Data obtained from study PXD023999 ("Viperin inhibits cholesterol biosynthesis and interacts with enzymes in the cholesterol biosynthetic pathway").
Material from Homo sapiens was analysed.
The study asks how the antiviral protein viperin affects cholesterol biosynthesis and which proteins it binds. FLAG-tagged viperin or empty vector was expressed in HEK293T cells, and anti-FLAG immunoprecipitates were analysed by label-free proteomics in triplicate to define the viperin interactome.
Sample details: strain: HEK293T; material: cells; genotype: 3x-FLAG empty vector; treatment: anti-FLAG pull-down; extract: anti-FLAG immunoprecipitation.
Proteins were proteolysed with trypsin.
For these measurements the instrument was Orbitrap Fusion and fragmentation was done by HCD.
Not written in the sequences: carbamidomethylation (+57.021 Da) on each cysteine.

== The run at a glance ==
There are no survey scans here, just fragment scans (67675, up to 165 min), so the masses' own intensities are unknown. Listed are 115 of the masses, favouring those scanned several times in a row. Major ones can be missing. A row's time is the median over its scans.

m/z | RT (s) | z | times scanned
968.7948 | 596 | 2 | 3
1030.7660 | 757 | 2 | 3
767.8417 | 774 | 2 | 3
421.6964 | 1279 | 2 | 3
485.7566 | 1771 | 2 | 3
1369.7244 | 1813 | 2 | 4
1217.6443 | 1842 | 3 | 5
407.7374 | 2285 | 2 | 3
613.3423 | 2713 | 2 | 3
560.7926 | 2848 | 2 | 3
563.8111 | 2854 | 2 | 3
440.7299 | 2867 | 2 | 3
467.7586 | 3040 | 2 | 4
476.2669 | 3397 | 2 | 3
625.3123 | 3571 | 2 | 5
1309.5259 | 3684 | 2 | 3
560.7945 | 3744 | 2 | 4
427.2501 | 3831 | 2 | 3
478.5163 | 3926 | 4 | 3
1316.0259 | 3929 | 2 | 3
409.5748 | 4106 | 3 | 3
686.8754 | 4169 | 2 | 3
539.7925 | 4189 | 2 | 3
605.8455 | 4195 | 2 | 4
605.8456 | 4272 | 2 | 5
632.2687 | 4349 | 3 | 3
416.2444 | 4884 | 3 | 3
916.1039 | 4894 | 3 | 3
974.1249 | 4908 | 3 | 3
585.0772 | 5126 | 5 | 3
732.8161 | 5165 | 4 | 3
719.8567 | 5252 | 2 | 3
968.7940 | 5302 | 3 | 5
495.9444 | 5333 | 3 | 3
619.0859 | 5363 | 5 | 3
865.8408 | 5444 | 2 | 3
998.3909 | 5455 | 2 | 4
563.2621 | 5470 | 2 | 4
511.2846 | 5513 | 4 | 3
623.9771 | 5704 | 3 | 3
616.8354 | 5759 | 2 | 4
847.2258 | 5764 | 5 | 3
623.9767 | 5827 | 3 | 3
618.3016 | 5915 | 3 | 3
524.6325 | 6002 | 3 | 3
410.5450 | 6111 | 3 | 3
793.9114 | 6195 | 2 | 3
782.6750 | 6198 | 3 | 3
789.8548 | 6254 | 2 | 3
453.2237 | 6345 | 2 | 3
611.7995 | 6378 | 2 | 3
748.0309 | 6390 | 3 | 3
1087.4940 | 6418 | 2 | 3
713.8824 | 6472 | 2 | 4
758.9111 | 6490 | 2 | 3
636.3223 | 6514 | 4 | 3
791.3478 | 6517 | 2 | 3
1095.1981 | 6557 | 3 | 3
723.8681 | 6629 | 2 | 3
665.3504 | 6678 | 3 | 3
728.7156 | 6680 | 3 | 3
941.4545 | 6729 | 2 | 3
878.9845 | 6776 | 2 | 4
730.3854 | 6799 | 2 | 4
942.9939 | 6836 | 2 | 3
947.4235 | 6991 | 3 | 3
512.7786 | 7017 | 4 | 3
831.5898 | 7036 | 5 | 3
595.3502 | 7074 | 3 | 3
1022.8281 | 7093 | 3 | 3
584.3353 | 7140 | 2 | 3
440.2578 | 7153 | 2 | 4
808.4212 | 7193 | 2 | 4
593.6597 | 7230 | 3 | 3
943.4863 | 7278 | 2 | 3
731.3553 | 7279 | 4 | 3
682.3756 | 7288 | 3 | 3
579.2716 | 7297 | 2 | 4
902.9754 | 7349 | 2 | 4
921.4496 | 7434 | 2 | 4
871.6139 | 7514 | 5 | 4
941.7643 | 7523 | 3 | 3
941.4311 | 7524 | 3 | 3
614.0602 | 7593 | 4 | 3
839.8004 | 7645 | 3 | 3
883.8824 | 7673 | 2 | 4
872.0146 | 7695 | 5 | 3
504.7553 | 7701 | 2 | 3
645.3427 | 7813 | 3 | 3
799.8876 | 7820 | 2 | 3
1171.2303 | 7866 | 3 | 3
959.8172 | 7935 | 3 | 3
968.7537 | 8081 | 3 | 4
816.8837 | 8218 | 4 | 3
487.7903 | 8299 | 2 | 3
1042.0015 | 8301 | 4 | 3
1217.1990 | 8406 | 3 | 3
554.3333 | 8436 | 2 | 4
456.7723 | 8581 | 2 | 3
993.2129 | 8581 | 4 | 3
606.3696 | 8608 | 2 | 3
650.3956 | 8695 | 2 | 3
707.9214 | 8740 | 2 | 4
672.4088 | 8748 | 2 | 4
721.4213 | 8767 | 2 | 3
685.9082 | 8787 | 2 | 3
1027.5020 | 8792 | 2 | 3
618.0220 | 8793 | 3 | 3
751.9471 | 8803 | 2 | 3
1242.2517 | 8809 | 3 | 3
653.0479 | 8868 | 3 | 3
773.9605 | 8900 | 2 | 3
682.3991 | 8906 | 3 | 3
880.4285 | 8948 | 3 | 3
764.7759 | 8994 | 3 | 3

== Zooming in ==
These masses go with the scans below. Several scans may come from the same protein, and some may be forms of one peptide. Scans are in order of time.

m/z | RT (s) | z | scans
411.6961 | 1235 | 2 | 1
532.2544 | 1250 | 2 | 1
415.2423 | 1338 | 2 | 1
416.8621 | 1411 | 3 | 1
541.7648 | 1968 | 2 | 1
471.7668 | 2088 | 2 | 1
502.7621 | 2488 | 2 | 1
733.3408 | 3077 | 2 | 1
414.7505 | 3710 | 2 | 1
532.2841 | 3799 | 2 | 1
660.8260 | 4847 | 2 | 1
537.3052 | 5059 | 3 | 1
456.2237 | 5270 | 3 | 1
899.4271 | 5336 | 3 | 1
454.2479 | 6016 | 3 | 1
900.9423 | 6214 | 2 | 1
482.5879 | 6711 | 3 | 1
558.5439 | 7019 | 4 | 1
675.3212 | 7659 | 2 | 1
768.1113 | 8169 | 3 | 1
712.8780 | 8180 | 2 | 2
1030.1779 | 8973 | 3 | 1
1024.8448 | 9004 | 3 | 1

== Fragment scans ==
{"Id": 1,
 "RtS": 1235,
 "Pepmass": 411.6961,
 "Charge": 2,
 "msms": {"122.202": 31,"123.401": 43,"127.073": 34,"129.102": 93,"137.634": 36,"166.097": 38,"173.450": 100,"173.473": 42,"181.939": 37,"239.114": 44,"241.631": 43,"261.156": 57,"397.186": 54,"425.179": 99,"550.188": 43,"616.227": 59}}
Explained peaks: y2 (261.156) | b2 (239.114) | b4 (425.179) | y1-H2O (129.102) | a4 (397.186)
Candidate: HTDAHNK
Conf.: highly likely, 90%
Protein: Uncharacterized protein NKAPD1 (NKAPD1, Q6ZUT1)

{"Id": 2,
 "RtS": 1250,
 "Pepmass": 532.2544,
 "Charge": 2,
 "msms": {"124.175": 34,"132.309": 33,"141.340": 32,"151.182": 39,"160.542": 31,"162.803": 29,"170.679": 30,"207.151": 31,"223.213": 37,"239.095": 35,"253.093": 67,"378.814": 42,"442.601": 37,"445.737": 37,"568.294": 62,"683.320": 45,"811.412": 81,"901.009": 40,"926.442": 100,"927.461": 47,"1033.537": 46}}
Explained peaks: y4 (568.294) | y5 (683.320) | y6 (811.412) | y7 (926.442) | b2 (253.093)
Candidate: HDKDQQHR
Conf.: almost certain, 99%
Protein: Apolipoprotein L2 (APOL2, Q9BQE5)

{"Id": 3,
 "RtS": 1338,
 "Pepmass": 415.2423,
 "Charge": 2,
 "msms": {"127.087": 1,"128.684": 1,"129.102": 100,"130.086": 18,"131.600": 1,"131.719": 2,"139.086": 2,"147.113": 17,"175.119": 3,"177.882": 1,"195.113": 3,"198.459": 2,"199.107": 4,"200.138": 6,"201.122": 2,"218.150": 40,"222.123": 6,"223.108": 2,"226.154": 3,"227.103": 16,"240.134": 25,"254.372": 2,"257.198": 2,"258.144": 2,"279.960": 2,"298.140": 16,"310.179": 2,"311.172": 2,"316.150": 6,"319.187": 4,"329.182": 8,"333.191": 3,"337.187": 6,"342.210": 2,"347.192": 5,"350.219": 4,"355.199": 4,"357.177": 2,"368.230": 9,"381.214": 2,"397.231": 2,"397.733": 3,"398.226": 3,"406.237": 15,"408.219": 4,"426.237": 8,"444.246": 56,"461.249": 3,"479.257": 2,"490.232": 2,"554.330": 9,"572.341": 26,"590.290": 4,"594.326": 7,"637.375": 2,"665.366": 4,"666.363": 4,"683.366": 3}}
Explained peaks: y1 (147.113) | y2 (218.150) | y3 (347.192) | y4 (444.246) | y5 (572.341) | b2 (258.144) | b6 (683.366) | y1-H2O (129.102) | y1-NH3 (130.086) | y2-H2O (200.138) | y2-NH3 (201.122) | y3-H2O (329.182) | y4-H2O (426.237) | y5-H2O (554.330) | y6-NH3++ (342.210) | b2-H2O (240.134) | b3-H2O (368.230) | b5-H2O (594.326) | b6-H2O (665.366) | precursor-H2O++ (406.237) | internal PE-CO (199.107) | internal KP (226.154) | internal PE (227.103) | internal KK (257.198) | internal PEA (298.140) | internal KPE-H2O (337.187) | internal KPE (355.199)
Candidate: EKKPEAK
Conf.: highly likely, 85%

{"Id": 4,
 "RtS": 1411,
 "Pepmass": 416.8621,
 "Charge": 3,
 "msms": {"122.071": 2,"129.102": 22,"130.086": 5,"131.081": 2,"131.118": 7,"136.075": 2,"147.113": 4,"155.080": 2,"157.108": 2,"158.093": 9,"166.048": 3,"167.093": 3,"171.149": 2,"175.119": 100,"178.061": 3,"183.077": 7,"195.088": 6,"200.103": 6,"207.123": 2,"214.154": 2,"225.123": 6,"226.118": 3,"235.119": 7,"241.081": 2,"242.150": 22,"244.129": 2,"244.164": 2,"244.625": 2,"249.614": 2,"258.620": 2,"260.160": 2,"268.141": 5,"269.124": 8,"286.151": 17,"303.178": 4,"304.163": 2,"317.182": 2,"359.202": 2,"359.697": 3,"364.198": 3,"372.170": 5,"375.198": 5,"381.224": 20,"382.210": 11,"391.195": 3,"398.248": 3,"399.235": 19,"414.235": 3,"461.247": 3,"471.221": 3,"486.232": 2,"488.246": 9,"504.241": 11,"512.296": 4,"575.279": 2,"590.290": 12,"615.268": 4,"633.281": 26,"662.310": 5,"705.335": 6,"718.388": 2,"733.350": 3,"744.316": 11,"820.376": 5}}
Explained peaks: y1 (175.119) | y2 (304.163) | y3 (391.195) | y4 (488.246) | y4++ (244.625) | y5 (575.279) | y6 (662.310) | y7 (733.350) | y8 (820.376) | b2 (195.088) | b5++ (258.620) | y1-H2O (157.108) | y1-NH3 (158.093) | y2-H2O (286.151) | y4-NH3 (471.221) | b5-H2O++ (249.614) | b8-H2O++ (372.170) | a2 (167.093)
Candidate: GHPHSASSPSER
Conf.: almost certain, 99%
Protein: Condensin complex subunit 2 (NCAPH, Q15003)

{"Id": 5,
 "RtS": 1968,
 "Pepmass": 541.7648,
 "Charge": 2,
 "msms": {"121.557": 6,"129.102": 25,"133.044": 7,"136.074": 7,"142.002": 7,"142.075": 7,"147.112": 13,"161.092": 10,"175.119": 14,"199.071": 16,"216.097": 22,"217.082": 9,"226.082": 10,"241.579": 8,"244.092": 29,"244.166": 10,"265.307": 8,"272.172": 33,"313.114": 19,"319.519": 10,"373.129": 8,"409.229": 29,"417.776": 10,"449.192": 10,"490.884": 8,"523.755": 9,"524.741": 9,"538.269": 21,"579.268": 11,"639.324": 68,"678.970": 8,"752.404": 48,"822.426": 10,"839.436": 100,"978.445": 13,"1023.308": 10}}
Explained peaks: y1 (175.119) | y2 (272.172) | y3 (409.229) | y4 (538.269) | y5 (639.324) | y6 (752.404) | y7 (839.436) | b2 (244.092) | b2-H2O (226.082) | b3-H2O (313.114) | a2 (216.097) | internal ES-H2O (199.071) | internal ES (217.082)
Candidate: NESLTEHPR
Conf.: almost certain, 99%
Protein: Protein SCAF11 (SCAF11, Q99590)

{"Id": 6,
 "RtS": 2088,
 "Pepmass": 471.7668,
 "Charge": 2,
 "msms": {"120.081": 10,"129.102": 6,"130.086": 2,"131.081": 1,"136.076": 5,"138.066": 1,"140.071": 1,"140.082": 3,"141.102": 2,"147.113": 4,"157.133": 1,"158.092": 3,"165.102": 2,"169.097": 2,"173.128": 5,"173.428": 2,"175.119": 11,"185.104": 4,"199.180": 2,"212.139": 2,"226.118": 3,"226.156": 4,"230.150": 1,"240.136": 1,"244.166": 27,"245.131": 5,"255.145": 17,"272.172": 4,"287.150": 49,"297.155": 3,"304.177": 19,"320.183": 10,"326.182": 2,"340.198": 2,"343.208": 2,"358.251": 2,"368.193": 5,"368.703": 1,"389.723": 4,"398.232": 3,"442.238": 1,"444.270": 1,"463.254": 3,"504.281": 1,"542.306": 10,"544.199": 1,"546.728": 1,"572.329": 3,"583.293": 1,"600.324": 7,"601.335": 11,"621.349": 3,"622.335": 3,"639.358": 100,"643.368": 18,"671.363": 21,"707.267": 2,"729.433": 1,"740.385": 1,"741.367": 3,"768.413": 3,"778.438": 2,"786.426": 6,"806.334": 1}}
Explained peaks: y1 (175.119) | y2 (272.172) | y3 (343.208) | y6 (542.306) | y7 (639.358) | y7++ (320.183) | y8++ (398.232) | b2 (304.177) | b6 (600.324) | b7 (671.363) | b8 (768.413) | y1-NH3 (158.092) | y2-NH3 (255.145) | y3-NH3 (326.182) | y7-NH3 (622.335) | y8-NH3 (778.438) | y8-NH3++ (389.723) | b2-NH3 (287.150) | b6-NH3 (583.293) | a6 (572.329) | a7 (643.368) | precursor-NH3++ (463.254) | internal PA-CO (141.102) | internal PA (169.097) | internal PAG (226.118) | internal AAP (240.136) | internal PAGA (297.155) | internal PAGAA (368.193) | immonium F (120.081)
Candidate: FRPAGAAPR
Conf.: almost certain, 99%
Protein: Small ribosomal subunit protein eS26 (RPS26, P62854) (or a close relative)

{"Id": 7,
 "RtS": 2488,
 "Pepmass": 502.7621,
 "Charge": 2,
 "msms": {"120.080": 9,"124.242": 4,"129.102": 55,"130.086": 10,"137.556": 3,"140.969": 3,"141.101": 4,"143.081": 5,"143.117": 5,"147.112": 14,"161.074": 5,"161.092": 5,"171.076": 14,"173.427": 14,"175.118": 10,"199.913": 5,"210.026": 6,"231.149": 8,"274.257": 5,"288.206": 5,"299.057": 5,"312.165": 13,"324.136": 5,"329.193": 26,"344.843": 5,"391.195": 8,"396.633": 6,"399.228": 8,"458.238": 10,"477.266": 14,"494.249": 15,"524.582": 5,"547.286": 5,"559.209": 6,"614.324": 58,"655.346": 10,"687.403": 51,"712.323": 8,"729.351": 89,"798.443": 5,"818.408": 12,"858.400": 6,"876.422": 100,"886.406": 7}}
Explained peaks: y1 (175.118) | y3 (329.193) | y4 (458.238) | y6 (614.324) | y7 (729.351) | y8 (876.422) | b3 (391.195) | b5 (547.286) | y3-NH3 (312.165) | y7-NH3 (712.323) | y8-H2O (858.400) | precursor-NH3++ (494.249) | immonium F (120.080)
Candidate: KFDGVEGPR
Conf.: almost certain, 99%
Protein: La-related protein 1 (LARP1, Q6PKG0)

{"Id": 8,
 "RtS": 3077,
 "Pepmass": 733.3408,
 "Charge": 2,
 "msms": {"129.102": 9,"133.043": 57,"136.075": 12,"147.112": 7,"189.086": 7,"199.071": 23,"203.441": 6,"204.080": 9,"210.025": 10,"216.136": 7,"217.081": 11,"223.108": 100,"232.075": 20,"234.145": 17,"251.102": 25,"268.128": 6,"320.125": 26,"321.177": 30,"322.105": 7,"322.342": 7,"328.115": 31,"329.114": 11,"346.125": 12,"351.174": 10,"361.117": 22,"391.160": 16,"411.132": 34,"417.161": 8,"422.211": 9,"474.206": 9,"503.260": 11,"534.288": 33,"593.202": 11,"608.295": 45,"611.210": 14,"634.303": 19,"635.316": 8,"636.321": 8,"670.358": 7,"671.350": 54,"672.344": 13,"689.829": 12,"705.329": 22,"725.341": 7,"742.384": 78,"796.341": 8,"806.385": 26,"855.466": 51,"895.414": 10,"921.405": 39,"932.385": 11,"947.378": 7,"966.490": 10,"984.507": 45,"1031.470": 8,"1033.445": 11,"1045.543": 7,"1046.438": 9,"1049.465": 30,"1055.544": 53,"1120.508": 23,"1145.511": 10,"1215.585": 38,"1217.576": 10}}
Explained peaks: y1 (147.112) | y2 (234.145) | y3 (321.177) | y5 (534.288) | y6 (671.350) | y7 (742.384) | y8 (855.466) | y9 (984.507) | y10 (1055.544) | y11 (1215.585) | y11++ (608.295) | y12++ (689.829) | b2 (251.102) | b3 (411.132) | b5 (611.210) | b8 (932.385) | b9 (1046.438) | b10 (1145.511) | y1-H2O (129.102) | y2-H2O (216.136) | y9-H2O (966.490) | b5-H2O (593.202) | a2 (223.108) | internal CA-CO (204.080) | internal CA (232.075) | internal HNV (351.174) | internal CAE (361.117) | immonium C(cam) (133.043) | immonium Y (136.075)
Candidate: SYCAEIAHNVSSK
Conf.: almost certain, 99%
Protein: Large ribosomal subunit protein eL32 (RPL32, P62910)

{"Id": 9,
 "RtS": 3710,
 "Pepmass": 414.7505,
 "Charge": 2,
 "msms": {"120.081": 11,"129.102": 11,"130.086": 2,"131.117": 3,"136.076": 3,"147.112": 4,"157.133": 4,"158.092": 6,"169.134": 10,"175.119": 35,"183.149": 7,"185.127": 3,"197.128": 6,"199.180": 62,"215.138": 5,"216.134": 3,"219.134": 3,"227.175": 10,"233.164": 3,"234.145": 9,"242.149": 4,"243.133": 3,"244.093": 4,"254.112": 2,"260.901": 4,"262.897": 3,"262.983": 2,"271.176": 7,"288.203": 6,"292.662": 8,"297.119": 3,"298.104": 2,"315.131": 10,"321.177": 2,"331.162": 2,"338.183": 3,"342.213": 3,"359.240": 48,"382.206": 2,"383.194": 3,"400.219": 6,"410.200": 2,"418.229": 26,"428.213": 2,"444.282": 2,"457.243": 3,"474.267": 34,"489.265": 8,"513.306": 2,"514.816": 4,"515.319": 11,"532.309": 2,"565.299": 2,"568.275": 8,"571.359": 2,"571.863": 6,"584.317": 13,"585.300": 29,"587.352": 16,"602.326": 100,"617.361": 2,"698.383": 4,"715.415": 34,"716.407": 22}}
Explained peaks: y1 (175.119) | y2 (288.203) | y3 (359.240) | y4 (474.267) | y5 (602.326) | y6 (715.415) | b2 (227.175) | y1-NH3 (158.092) | y2-NH3 (271.176) | y3-NH3 (342.213) | y4-NH3 (457.243) | y5-H2O (584.317) | y5-NH3 (585.300) | y5-H2O++ (292.662) | y6-NH3 (698.383) | a2 (199.180) | internal AI-CO (157.133) | internal AI (185.127) | internal LQ (242.149) | internal QD (244.093) | internal QDA (315.131) | internal LQDA (428.213)
Candidate: LLQDAIR
Conf.: more likely than not, 70%
Other candidates: LLQDALR (less likely, 30%)
Protein: Rho guanine nucleotide exchange factor 2 (ARHGEF2, Q92974) (or a close relative)

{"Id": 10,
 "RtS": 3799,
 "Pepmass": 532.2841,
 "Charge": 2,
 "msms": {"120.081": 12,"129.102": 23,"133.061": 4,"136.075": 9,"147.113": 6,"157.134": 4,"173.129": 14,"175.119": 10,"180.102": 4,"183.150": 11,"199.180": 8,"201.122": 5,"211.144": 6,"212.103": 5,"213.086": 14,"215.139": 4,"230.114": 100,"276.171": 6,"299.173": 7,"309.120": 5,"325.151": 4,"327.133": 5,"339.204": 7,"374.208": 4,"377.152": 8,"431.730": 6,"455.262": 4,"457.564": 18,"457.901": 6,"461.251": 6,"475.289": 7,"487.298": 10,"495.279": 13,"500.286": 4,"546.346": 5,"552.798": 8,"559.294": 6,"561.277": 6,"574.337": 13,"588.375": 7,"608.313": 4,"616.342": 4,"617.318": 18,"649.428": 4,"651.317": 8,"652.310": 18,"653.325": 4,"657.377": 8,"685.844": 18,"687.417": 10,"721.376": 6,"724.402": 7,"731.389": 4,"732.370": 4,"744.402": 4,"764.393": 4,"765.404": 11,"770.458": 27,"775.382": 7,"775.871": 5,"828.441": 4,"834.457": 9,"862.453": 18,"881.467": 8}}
Explained peaks: y1 (133.061) | y2 (230.114) | y3 (377.152) | b2 (276.171) | b4 (461.251) | b5 (574.337) | b6 (687.417) | b7 (834.457) | y2-H2O (212.103) | y2-NH3 (213.086) | y7-CH4SO (724.402) | b7-CH4SO (770.458) | precursor-CH4SO++ (500.286) | internal GQI (299.173) | immonium F (120.081)
Candidate: FKGQILM[Oxidation]PN
Conf.: almost certain, 99%
Protein: Large ribosomal subunit protein eL32 (RPL32, P62910)

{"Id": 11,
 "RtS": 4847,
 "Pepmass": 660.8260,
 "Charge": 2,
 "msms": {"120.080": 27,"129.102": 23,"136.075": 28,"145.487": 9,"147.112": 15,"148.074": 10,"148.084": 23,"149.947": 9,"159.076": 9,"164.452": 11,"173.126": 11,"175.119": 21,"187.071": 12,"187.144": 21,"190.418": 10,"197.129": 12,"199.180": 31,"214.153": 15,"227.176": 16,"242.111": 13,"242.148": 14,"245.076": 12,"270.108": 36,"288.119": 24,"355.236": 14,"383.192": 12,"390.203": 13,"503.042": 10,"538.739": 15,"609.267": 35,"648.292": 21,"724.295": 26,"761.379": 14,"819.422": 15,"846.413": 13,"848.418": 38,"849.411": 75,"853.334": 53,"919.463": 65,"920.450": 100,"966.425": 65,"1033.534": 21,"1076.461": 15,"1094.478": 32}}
Explained peaks: y1 (175.119) | y5 (609.267) | y6 (724.295) | y7 (853.334) | y8 (966.425) | y9 (1094.478) | b2 (227.176) | b3 (355.236) | y9-H2O (1076.461) | y9-H2O++ (538.739) | a2 (199.180)
Candidate: ILQIEDSEMSR
Conf.: almost certain, 99%
Protein: Kinesin-like protein KIF20B (KIF20B, Q96Q89)
Likely also present: DATIASLEETNR [z=2] - b2 (187.071) | b3 (288.119) | y5 (648.292) | y6 (761.379) | y7 (848.418)

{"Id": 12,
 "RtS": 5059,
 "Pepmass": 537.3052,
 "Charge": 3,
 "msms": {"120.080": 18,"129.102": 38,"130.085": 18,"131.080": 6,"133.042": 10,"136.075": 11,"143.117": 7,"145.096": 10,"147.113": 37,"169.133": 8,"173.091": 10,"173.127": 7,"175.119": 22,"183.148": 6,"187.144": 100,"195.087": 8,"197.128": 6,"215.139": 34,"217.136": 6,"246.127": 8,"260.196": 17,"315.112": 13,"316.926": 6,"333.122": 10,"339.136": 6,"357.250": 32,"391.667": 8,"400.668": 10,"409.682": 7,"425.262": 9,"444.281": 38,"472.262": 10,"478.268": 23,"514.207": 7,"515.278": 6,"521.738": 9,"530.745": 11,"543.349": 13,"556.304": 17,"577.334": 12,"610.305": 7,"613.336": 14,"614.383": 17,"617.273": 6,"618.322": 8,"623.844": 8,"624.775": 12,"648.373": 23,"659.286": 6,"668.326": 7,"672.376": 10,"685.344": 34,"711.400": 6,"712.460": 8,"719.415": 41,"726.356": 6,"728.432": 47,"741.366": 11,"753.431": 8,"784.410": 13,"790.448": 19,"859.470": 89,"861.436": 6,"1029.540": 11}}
Explained peaks: none
Candidate: unidentified

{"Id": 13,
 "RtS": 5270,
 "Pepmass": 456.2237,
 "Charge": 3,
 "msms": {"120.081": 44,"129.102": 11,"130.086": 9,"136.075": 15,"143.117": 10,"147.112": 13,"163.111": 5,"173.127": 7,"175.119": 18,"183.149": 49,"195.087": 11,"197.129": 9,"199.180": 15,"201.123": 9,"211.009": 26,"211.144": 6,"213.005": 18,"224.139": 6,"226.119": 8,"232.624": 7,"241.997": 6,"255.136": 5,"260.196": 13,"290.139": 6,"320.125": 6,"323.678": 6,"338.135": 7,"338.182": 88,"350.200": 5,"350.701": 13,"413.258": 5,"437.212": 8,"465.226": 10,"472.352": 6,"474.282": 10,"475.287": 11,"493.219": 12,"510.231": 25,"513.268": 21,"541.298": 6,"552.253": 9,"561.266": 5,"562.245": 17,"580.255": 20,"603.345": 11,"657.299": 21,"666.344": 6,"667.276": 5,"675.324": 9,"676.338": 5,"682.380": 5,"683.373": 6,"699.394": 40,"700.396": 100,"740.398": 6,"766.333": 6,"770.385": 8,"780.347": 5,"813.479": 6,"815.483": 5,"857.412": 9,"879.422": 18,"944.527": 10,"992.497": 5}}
Explained peaks: y1 (175.119) | y2 (338.182) | y4 (510.231) | y5 (657.299) | y6 (770.385) | y7 (857.412) | b2-H2O (224.139) | b4-NH3 (493.219) | b5-NH3 (580.255) | b5-H2O++ (290.139) | internal FGD (320.125) | immonium F (120.081) | immonium Y (136.075)
Candidate: QLMHSLFGDYR
Conf.: almost certain, 99%
Protein: UPF0488 protein C8orf33 (C8orf33, Q9H7E9)

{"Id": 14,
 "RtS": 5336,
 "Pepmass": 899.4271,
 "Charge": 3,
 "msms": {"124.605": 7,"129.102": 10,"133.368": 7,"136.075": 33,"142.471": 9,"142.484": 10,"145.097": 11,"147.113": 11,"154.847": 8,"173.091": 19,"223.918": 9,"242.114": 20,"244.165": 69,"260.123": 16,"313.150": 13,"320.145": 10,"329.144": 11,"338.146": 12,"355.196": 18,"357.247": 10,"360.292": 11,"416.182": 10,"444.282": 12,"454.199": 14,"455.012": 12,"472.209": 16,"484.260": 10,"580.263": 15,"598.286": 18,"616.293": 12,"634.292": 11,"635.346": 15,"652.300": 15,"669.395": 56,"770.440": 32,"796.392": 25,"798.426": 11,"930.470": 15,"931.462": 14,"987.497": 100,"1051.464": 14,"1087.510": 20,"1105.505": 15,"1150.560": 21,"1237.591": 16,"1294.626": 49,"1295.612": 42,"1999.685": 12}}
Explained peaks: y1 (147.113) | y2 (244.165) | y3 (357.247) | y4 (444.282) | y6 (669.395) | y7 (770.440) | y8 (930.470) | y9 (987.497) | y10 (1150.560) | y11 (1237.591) | y12 (1294.626) | y15++ (796.392) | b2 (173.091) | b3 (260.123) | b7 (634.292) | b12 (1105.505) | y1-H2O (129.102) | b3-H2O (242.114) | b4-H2O (355.196) | b7-H2O (616.293) | b12-H2O (1087.510) | a2 (145.097) | internal PQS (313.150) | immonium Y (136.075)
Candidate: TASISSSPSEGTPTVGSYGCTPQSLPK
Conf.: almost certain, 99%
Protein: La-related protein 1 (LARP1, Q6PKG0)

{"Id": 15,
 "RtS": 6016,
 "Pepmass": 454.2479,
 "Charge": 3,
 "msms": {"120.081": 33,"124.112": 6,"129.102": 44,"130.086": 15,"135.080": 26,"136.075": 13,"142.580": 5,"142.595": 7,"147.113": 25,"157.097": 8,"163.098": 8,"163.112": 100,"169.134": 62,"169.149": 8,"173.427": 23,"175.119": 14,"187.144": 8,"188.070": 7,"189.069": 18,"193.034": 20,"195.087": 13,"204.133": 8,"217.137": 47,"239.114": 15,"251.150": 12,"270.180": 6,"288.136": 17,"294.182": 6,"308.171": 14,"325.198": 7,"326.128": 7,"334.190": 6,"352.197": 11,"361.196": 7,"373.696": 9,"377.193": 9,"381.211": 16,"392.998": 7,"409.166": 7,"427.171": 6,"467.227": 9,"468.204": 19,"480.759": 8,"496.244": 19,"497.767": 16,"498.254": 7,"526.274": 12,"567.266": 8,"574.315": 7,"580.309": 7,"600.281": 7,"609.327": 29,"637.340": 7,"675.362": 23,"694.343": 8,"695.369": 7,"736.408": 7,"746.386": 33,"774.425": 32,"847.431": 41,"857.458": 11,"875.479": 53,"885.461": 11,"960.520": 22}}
Explained peaks: y1 (147.113) | y2 (294.182) | y3 (381.211) | y4 (496.244) | y5 (609.327) | y6 (746.386) | y6++ (373.696) | y7 (847.431) | y8 (960.520) | y8++ (480.759) | y1-H2O (129.102) | y1-NH3 (130.086) | a2 (217.137) | internal GVL (270.180) | internal MGV (288.136) | internal LTH-H2O (334.190) | internal LTH (352.197) | internal THLD (467.227) | immonium F (120.081)
Candidate: IMGVLTHLDSFK
Conf.: almost certain, 99%
Protein: Ribosome biogenesis protein BMS1 homolog (BMS1, Q14692)

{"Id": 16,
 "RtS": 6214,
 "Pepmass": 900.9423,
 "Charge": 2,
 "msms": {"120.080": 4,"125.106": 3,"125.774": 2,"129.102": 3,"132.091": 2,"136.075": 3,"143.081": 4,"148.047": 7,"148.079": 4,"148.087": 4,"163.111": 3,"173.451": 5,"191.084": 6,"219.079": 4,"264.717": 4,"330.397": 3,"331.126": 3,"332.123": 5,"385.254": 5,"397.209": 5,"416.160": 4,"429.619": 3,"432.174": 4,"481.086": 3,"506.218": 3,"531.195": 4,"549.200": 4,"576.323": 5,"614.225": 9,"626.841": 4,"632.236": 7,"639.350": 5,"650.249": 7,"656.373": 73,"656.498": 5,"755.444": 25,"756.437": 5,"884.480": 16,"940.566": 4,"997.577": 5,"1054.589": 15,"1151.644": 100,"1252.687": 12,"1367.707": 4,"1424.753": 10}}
Explained peaks: y3 (385.254) | y6 (656.373) | y7 (755.444) | y8 (884.480) | y9 (997.577) | y10 (1054.589) | y11 (1151.644) | y11++ (576.323) | y12 (1252.687) | y12++ (626.841) | y13 (1367.707) | y14 (1424.753) | b2 (219.079) | b6 (549.200) | b7 (650.249) | y6-NH3 (639.350) | b5-H2O (416.160) | b6-H2O (531.195) | b7-H2O (632.236) | a2 (191.084) | internal GTGD (331.126) | internal PGLE (397.209)
Candidate: SMGTGDTPGLEVPSSPLR
Conf.: almost certain, 99%
Protein: Zinc finger C3HC-type protein 1 (ZC3HC1, Q86WB0)

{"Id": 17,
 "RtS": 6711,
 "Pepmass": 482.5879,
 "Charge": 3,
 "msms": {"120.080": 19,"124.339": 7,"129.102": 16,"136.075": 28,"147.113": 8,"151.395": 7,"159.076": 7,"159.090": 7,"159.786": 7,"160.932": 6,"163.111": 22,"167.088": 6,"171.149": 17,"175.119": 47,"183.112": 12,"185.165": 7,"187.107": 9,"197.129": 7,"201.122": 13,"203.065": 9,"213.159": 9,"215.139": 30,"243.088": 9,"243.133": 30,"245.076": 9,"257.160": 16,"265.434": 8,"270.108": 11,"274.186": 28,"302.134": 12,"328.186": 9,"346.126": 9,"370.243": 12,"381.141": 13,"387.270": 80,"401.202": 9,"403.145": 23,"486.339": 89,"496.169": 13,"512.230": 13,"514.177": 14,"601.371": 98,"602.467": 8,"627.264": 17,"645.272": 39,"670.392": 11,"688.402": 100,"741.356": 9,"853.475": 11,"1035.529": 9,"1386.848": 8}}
Explained peaks: y1 (175.119) | y2 (274.186) | y3 (387.270) | y4 (486.339) | y5 (601.371) | y6 (688.402) | b2 (243.133) | b4 (401.202) | b6 (645.272) | y2-NH3 (257.160) | y3-NH3 (370.243) | y6-H2O (670.392) | b5-H2O (512.230) | b6-H2O (627.264) | a2 (215.139) | internal GT (159.076) | internal LS-H2O (183.112) | internal VL-CO (185.165) | internal LS (201.122) | internal SD (203.065) | internal VL (213.159) | internal ED (245.076) | internal SDV (302.134) | internal DVL (328.186) | internal TED (346.126) | internal GTED (403.145)
Candidate: LEGTEDLSDVLVR
Conf.: almost certain, 99%
Protein: Condensin complex subunit 2 (NCAPH, Q15003)

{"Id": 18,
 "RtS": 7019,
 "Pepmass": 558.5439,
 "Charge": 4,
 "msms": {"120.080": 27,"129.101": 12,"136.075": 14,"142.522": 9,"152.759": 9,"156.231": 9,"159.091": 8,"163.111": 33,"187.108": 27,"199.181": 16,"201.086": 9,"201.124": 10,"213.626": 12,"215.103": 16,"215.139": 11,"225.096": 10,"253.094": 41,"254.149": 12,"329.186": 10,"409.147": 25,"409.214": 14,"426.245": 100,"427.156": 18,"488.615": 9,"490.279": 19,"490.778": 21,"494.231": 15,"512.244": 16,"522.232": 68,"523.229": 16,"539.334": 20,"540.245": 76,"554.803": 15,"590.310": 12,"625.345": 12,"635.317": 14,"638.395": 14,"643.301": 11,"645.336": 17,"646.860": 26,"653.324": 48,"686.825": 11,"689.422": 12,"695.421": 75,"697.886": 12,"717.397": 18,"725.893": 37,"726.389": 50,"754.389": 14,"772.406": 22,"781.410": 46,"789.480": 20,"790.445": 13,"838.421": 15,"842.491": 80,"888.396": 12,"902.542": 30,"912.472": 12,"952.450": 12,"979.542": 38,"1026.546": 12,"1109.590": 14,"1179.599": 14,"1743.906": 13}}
Explained peaks: y4 (426.245) | y4++ (213.626) | y5 (539.334) | y6 (638.395) | y7 (695.421) | y8 (842.491) | y9 (979.542) | y9++ (490.279) | y10++ (554.803) | y11++ (590.310) | y12++ (646.860) | y14++ (725.893) | b2 (253.094) | b4 (427.156) | b5 (540.245) | b6 (653.324) | b8 (838.421) | y4-NH3 (409.214) | y15-NH3++ (781.410) | b4-H2O (409.147) | b5-H2O (522.232) | b6-H2O (635.317) | b13-NH3++ (686.825) | a2 (225.096) | a5 (512.244) | internal AE (201.086) | internal SL (201.124) | internal TL (215.139) | immonium F (120.080) | y9++ M+1 (490.778) | y14++ M+1 (726.389)
Candidate: DHSSLLQGTLAEHFGVLPGPR
Conf.: almost certain, 99%
Protein: Regulation of nuclear pre-mRNA domain-containing protein 2 (RPRD2, Q5VT52)

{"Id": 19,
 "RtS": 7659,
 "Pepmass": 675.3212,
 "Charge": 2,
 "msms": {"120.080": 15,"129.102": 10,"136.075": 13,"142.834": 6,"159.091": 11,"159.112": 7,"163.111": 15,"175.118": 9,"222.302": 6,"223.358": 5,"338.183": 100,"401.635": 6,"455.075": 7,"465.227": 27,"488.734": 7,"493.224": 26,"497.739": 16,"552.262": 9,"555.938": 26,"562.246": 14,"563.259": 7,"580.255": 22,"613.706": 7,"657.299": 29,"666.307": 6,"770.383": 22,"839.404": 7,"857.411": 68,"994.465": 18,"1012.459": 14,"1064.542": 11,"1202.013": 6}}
Against scan 13, this peptide measures about 17.02 Da lighter. Recurring here: that scan's y1, y2, y5, y6 and y7.
Explained peaks: y1 (175.118) | y2 (338.183) | y5 (657.299) | y6 (770.383) | y7 (857.411) | y8 (994.465) | y8++ (497.739) | y9++ (563.259) | b4 (493.224) | b5 (580.255) | b9 (1012.459) | y7-H2O (839.404) | y8-H2O++ (488.734) | b5-H2O (562.246) | a4 (465.227) | a5 (552.262) | precursor-H2O++ (666.307) | immonium F (120.080) | immonium Y (136.075)
Candidate: [Gln->pyro-Glu]-QLMHSLFGDYR
Conf.: almost certain, 99%
Protein: UPF0488 protein C8orf33 (C8orf33, Q9H7E9)

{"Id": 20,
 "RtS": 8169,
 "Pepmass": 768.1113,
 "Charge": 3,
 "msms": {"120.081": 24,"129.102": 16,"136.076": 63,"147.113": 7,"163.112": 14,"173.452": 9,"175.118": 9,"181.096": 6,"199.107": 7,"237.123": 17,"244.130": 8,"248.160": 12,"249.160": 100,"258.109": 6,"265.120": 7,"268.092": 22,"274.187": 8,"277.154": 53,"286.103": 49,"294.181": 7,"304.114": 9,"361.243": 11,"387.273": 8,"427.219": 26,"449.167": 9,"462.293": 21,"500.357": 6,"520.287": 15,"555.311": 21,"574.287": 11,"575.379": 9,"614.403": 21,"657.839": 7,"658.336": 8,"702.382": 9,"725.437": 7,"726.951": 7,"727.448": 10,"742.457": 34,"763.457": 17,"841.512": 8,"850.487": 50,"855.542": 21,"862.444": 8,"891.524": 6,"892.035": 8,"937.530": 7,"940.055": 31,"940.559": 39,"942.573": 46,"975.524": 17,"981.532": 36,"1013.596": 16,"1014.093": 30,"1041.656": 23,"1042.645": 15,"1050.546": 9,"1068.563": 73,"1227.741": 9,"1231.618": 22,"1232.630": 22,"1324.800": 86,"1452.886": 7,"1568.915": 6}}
Explained peaks: y1 (175.118) | y2 (274.187) | y3 (387.273) | y4 (500.357) | y5 (614.403) | y6 (742.457) | y7 (855.542) | y8 (942.573) | y9 (1041.656) | y11 (1227.741) | y12 (1324.800) | y13 (1452.886) | y13++ (726.951) | y16++ (891.524) | y17++ (940.055) | y18++ (1013.596) | b2 (277.154) | y6-NH3 (725.437) | a2 (249.160) | internal PT-H2O (181.096) | internal PT (199.107) | internal DK (244.130) | internal PTLD (427.219) | internal PTLDK (555.311) | immonium F (120.081) | immonium Y (136.076) | y13++ M+1 (727.448) | y17++ M+1 (940.559) | y18++ M+1 (1014.093)
Candidate: YIFPTLDKPSVVSLQNLIVR
Conf.: almost certain, 99%
Protein: Rho guanine nucleotide exchange factor 2 (ARHGEF2, Q92974)
Likely also present: DSTYSMSSTLTLTK [z=2] - y1 (147.113) | y2 (248.160) | b3 (304.114) | y3 (361.243) | y4 (462.293) | y5 (575.379) | y7 (763.457) | y8 (850.487) | y9 (981.532) | y10 (1068.563) | y11 (1231.618)

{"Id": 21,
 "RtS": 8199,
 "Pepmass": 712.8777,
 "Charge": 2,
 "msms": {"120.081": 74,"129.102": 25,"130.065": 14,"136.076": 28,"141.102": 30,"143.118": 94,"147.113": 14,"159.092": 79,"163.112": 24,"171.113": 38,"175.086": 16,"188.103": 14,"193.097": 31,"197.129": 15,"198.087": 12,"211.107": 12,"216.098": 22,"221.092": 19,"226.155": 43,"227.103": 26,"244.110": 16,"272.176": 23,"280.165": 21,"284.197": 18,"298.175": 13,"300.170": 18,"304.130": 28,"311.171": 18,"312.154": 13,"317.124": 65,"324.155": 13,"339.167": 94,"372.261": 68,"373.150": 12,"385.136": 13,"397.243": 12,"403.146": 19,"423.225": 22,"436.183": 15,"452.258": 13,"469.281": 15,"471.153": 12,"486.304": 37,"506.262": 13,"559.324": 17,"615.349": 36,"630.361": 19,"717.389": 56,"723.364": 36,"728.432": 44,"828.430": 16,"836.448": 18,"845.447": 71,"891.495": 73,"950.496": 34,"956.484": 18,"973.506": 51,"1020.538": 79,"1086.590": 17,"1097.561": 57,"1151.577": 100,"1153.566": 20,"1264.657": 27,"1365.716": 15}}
Explained peaks: y2 (272.176) | y5 (615.349) | y9 (973.506) | b2 (227.103) | b3 (324.155) | b4 (452.258) | b11 (1153.566) | y4-H2O (469.281) | y9-NH3 (956.484) | b5-NH3 (506.262)
Candidate: EPPKATEGQSKPR
Conf.: less likely, 25%
Protein: Protein FAM193A (FAM193A, P78312), if the peptide is right

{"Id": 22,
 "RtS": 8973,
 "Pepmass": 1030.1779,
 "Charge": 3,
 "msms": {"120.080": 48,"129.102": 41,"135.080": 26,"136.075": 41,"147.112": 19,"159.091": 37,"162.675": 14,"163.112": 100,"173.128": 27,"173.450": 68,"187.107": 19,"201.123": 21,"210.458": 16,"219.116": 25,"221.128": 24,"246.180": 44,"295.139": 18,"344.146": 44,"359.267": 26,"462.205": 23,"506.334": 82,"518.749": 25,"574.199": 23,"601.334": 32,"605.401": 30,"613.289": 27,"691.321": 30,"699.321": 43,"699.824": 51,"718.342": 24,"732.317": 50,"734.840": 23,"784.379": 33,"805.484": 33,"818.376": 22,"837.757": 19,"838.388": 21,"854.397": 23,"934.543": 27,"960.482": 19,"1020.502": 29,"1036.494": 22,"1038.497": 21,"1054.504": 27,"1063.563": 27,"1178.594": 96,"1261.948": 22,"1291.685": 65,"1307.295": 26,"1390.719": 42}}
Explained peaks: y1 (147.112) | y2 (246.180) | y3 (359.267) | y4 (506.334) | y5 (605.401) | y7 (805.484) | y8 (934.543) | y9 (1063.563) | y10 (1178.594) | y11 (1291.685) | y12 (1390.719) | b8 (854.397) | b10 (1054.504) | b13++ (699.321) | b15++ (784.379) | y1-H2O (129.102) | b9-H2O++ (462.205) | b10-H2O (1036.494) | b10-H2O++ (518.749) | a2 (219.116) | internal SI-CO (173.128) | internal SI (201.123) | internal LDD (344.146) | immonium F (120.080) | b13++ M+1 (699.824)
Candidate: VM[Oxidation]AHSSPQSILDDVAMVLDEEAEVFIVK
Conf.: highly likely, 85%
Other candidates: VMAHSSPQSILDDVAM[Oxidation]VLDEEAEVFIVK (less likely, 15%)
Protein: RNA-binding protein 25 (RBM25, P49756)

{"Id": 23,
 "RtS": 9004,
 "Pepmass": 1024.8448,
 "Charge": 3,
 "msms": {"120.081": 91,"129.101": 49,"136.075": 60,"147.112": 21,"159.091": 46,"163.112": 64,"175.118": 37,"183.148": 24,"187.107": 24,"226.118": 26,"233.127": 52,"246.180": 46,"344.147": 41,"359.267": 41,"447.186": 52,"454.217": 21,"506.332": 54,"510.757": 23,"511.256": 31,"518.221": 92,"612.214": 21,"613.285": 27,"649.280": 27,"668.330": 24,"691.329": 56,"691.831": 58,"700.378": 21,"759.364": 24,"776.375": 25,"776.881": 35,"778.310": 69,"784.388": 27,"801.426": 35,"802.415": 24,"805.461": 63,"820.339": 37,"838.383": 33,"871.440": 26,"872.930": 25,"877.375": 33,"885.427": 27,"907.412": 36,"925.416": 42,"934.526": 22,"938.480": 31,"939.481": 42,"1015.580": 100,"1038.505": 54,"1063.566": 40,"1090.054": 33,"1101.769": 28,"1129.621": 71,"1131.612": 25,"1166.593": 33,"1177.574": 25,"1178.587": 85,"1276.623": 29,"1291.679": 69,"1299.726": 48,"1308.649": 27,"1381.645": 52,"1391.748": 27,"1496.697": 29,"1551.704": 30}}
Compared with scan 22, this peptide measures about 16.00 Da lighter. Recurring here: that scan's y1, y2, y3, y4, y8, y9, y10 and y11. Shifted by that mass, divided by the ion's charge: that scan's b8 to 838.383, b10 to 1038.505, b13++ to 691.329, b15++ to 776.375.
Explained peaks: y1 (147.112) | y2 (246.180) | y3 (359.267) | y4 (506.332) | y8 (934.526) | y9 (1063.566) | y10 (1178.587) | y11 (1291.679) | b6 (613.285) | b8 (838.383) | b9 (925.416) | b10 (1038.505) | b13 (1381.645) | b13++ (691.329) | b15++ (776.375) | y1-H2O (129.101) | y24-H2O++ (1308.649) | b9-H2O (907.412) | b9-H2O++ (454.217) | b10-H2O++ (510.757) | internal LDD (344.147) | immonium F (120.081) | b13++ M+1 (691.831) | b15++ M+1 (776.881)
Candidate: VMAHSSPQSILDDVAMVLDEEAEVFIVK
Conf.: almost certain, 99%
Protein: RNA-binding protein 25 (RBM25, P49756)

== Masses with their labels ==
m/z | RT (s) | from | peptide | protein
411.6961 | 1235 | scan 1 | HTDAHNK | NKAPD1
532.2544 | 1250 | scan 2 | HDKDQQHR | APOL2
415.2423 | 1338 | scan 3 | EKKPEAK | -
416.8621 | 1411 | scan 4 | GHPHSASSPSER | NCAPH
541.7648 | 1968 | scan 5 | NESLTEHPR | SCAF11
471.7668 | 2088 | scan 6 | FRPAGAAPR | RPS26 (or a close relative)
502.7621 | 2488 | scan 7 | KFDGVEGPR | LARP1
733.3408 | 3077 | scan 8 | SYCAEIAHNVSSK | RPL32
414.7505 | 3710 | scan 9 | LLQDAIR (I or L uncertain) | ARHGEF2 (or a close relative)
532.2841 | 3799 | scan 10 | FKGQILM[Oxidation]PN | RPL32
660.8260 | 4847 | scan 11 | ILQIEDSEMSR | KIF20B
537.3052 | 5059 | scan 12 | unlabelled | -
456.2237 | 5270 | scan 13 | QLMHSLFGDYR | C8orf33
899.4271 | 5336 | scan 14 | TASISSSPSEGTPTVGSYGCTPQSLPK | LARP1
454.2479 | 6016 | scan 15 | IMGVLTHLDSFK | BMS1
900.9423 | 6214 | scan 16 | SMGTGDTPGLEVPSSPLR | ZC3HC1
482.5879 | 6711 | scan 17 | LEGTEDLSDVLVR | NCAPH
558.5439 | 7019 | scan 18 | DHSSLLQGTLAEHFGVLPGPR | RPRD2
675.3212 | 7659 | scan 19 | [Gln->pyro-Glu]-QLMHSLFGDYR | C8orf33
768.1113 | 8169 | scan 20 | YIFPTLDKPSVVSLQNLIVR | ARHGEF2
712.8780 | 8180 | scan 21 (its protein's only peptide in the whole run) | EPPKATEGQSKPR (only a guess) | FAM193A, if the peptide is right (rests on one peptide)
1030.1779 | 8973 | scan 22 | VM[Oxidation]AHSSPQSILDDVAMVLDEEAEVFIVK (site uncertain) | RBM25
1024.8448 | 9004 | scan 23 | VMAHSSPQSILDDVAMVLDEEAEVFIVK | RBM25

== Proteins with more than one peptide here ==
- Scans 4 and 17: 2 peptides of Condensin complex subunit 2 (NCAPH, Q15003). These scans cover residues 21-32 and 726-738 of its 741 residues.
- Scans 7 and 14: 2 peptides of La-related protein 1 (LARP1, Q6PKG0). These scans cover residues 367-375 and 845-871 of its 1096 residues.
- Scans 8 and 10: 2 peptides of Large ribosomal subunit protein eL32 (RPL32, P62910). These scans cover residues 49-57 and 94-106 of its 135 residues.
- Scans 9 and 20: 2 peptides of Rho guanine nucleotide exchange factor 2 (ARHGEF2, Q92974). These scans cover residues 510-529 and 654-660 of its 986 residues. 1 of the peptides could also come from a close relative.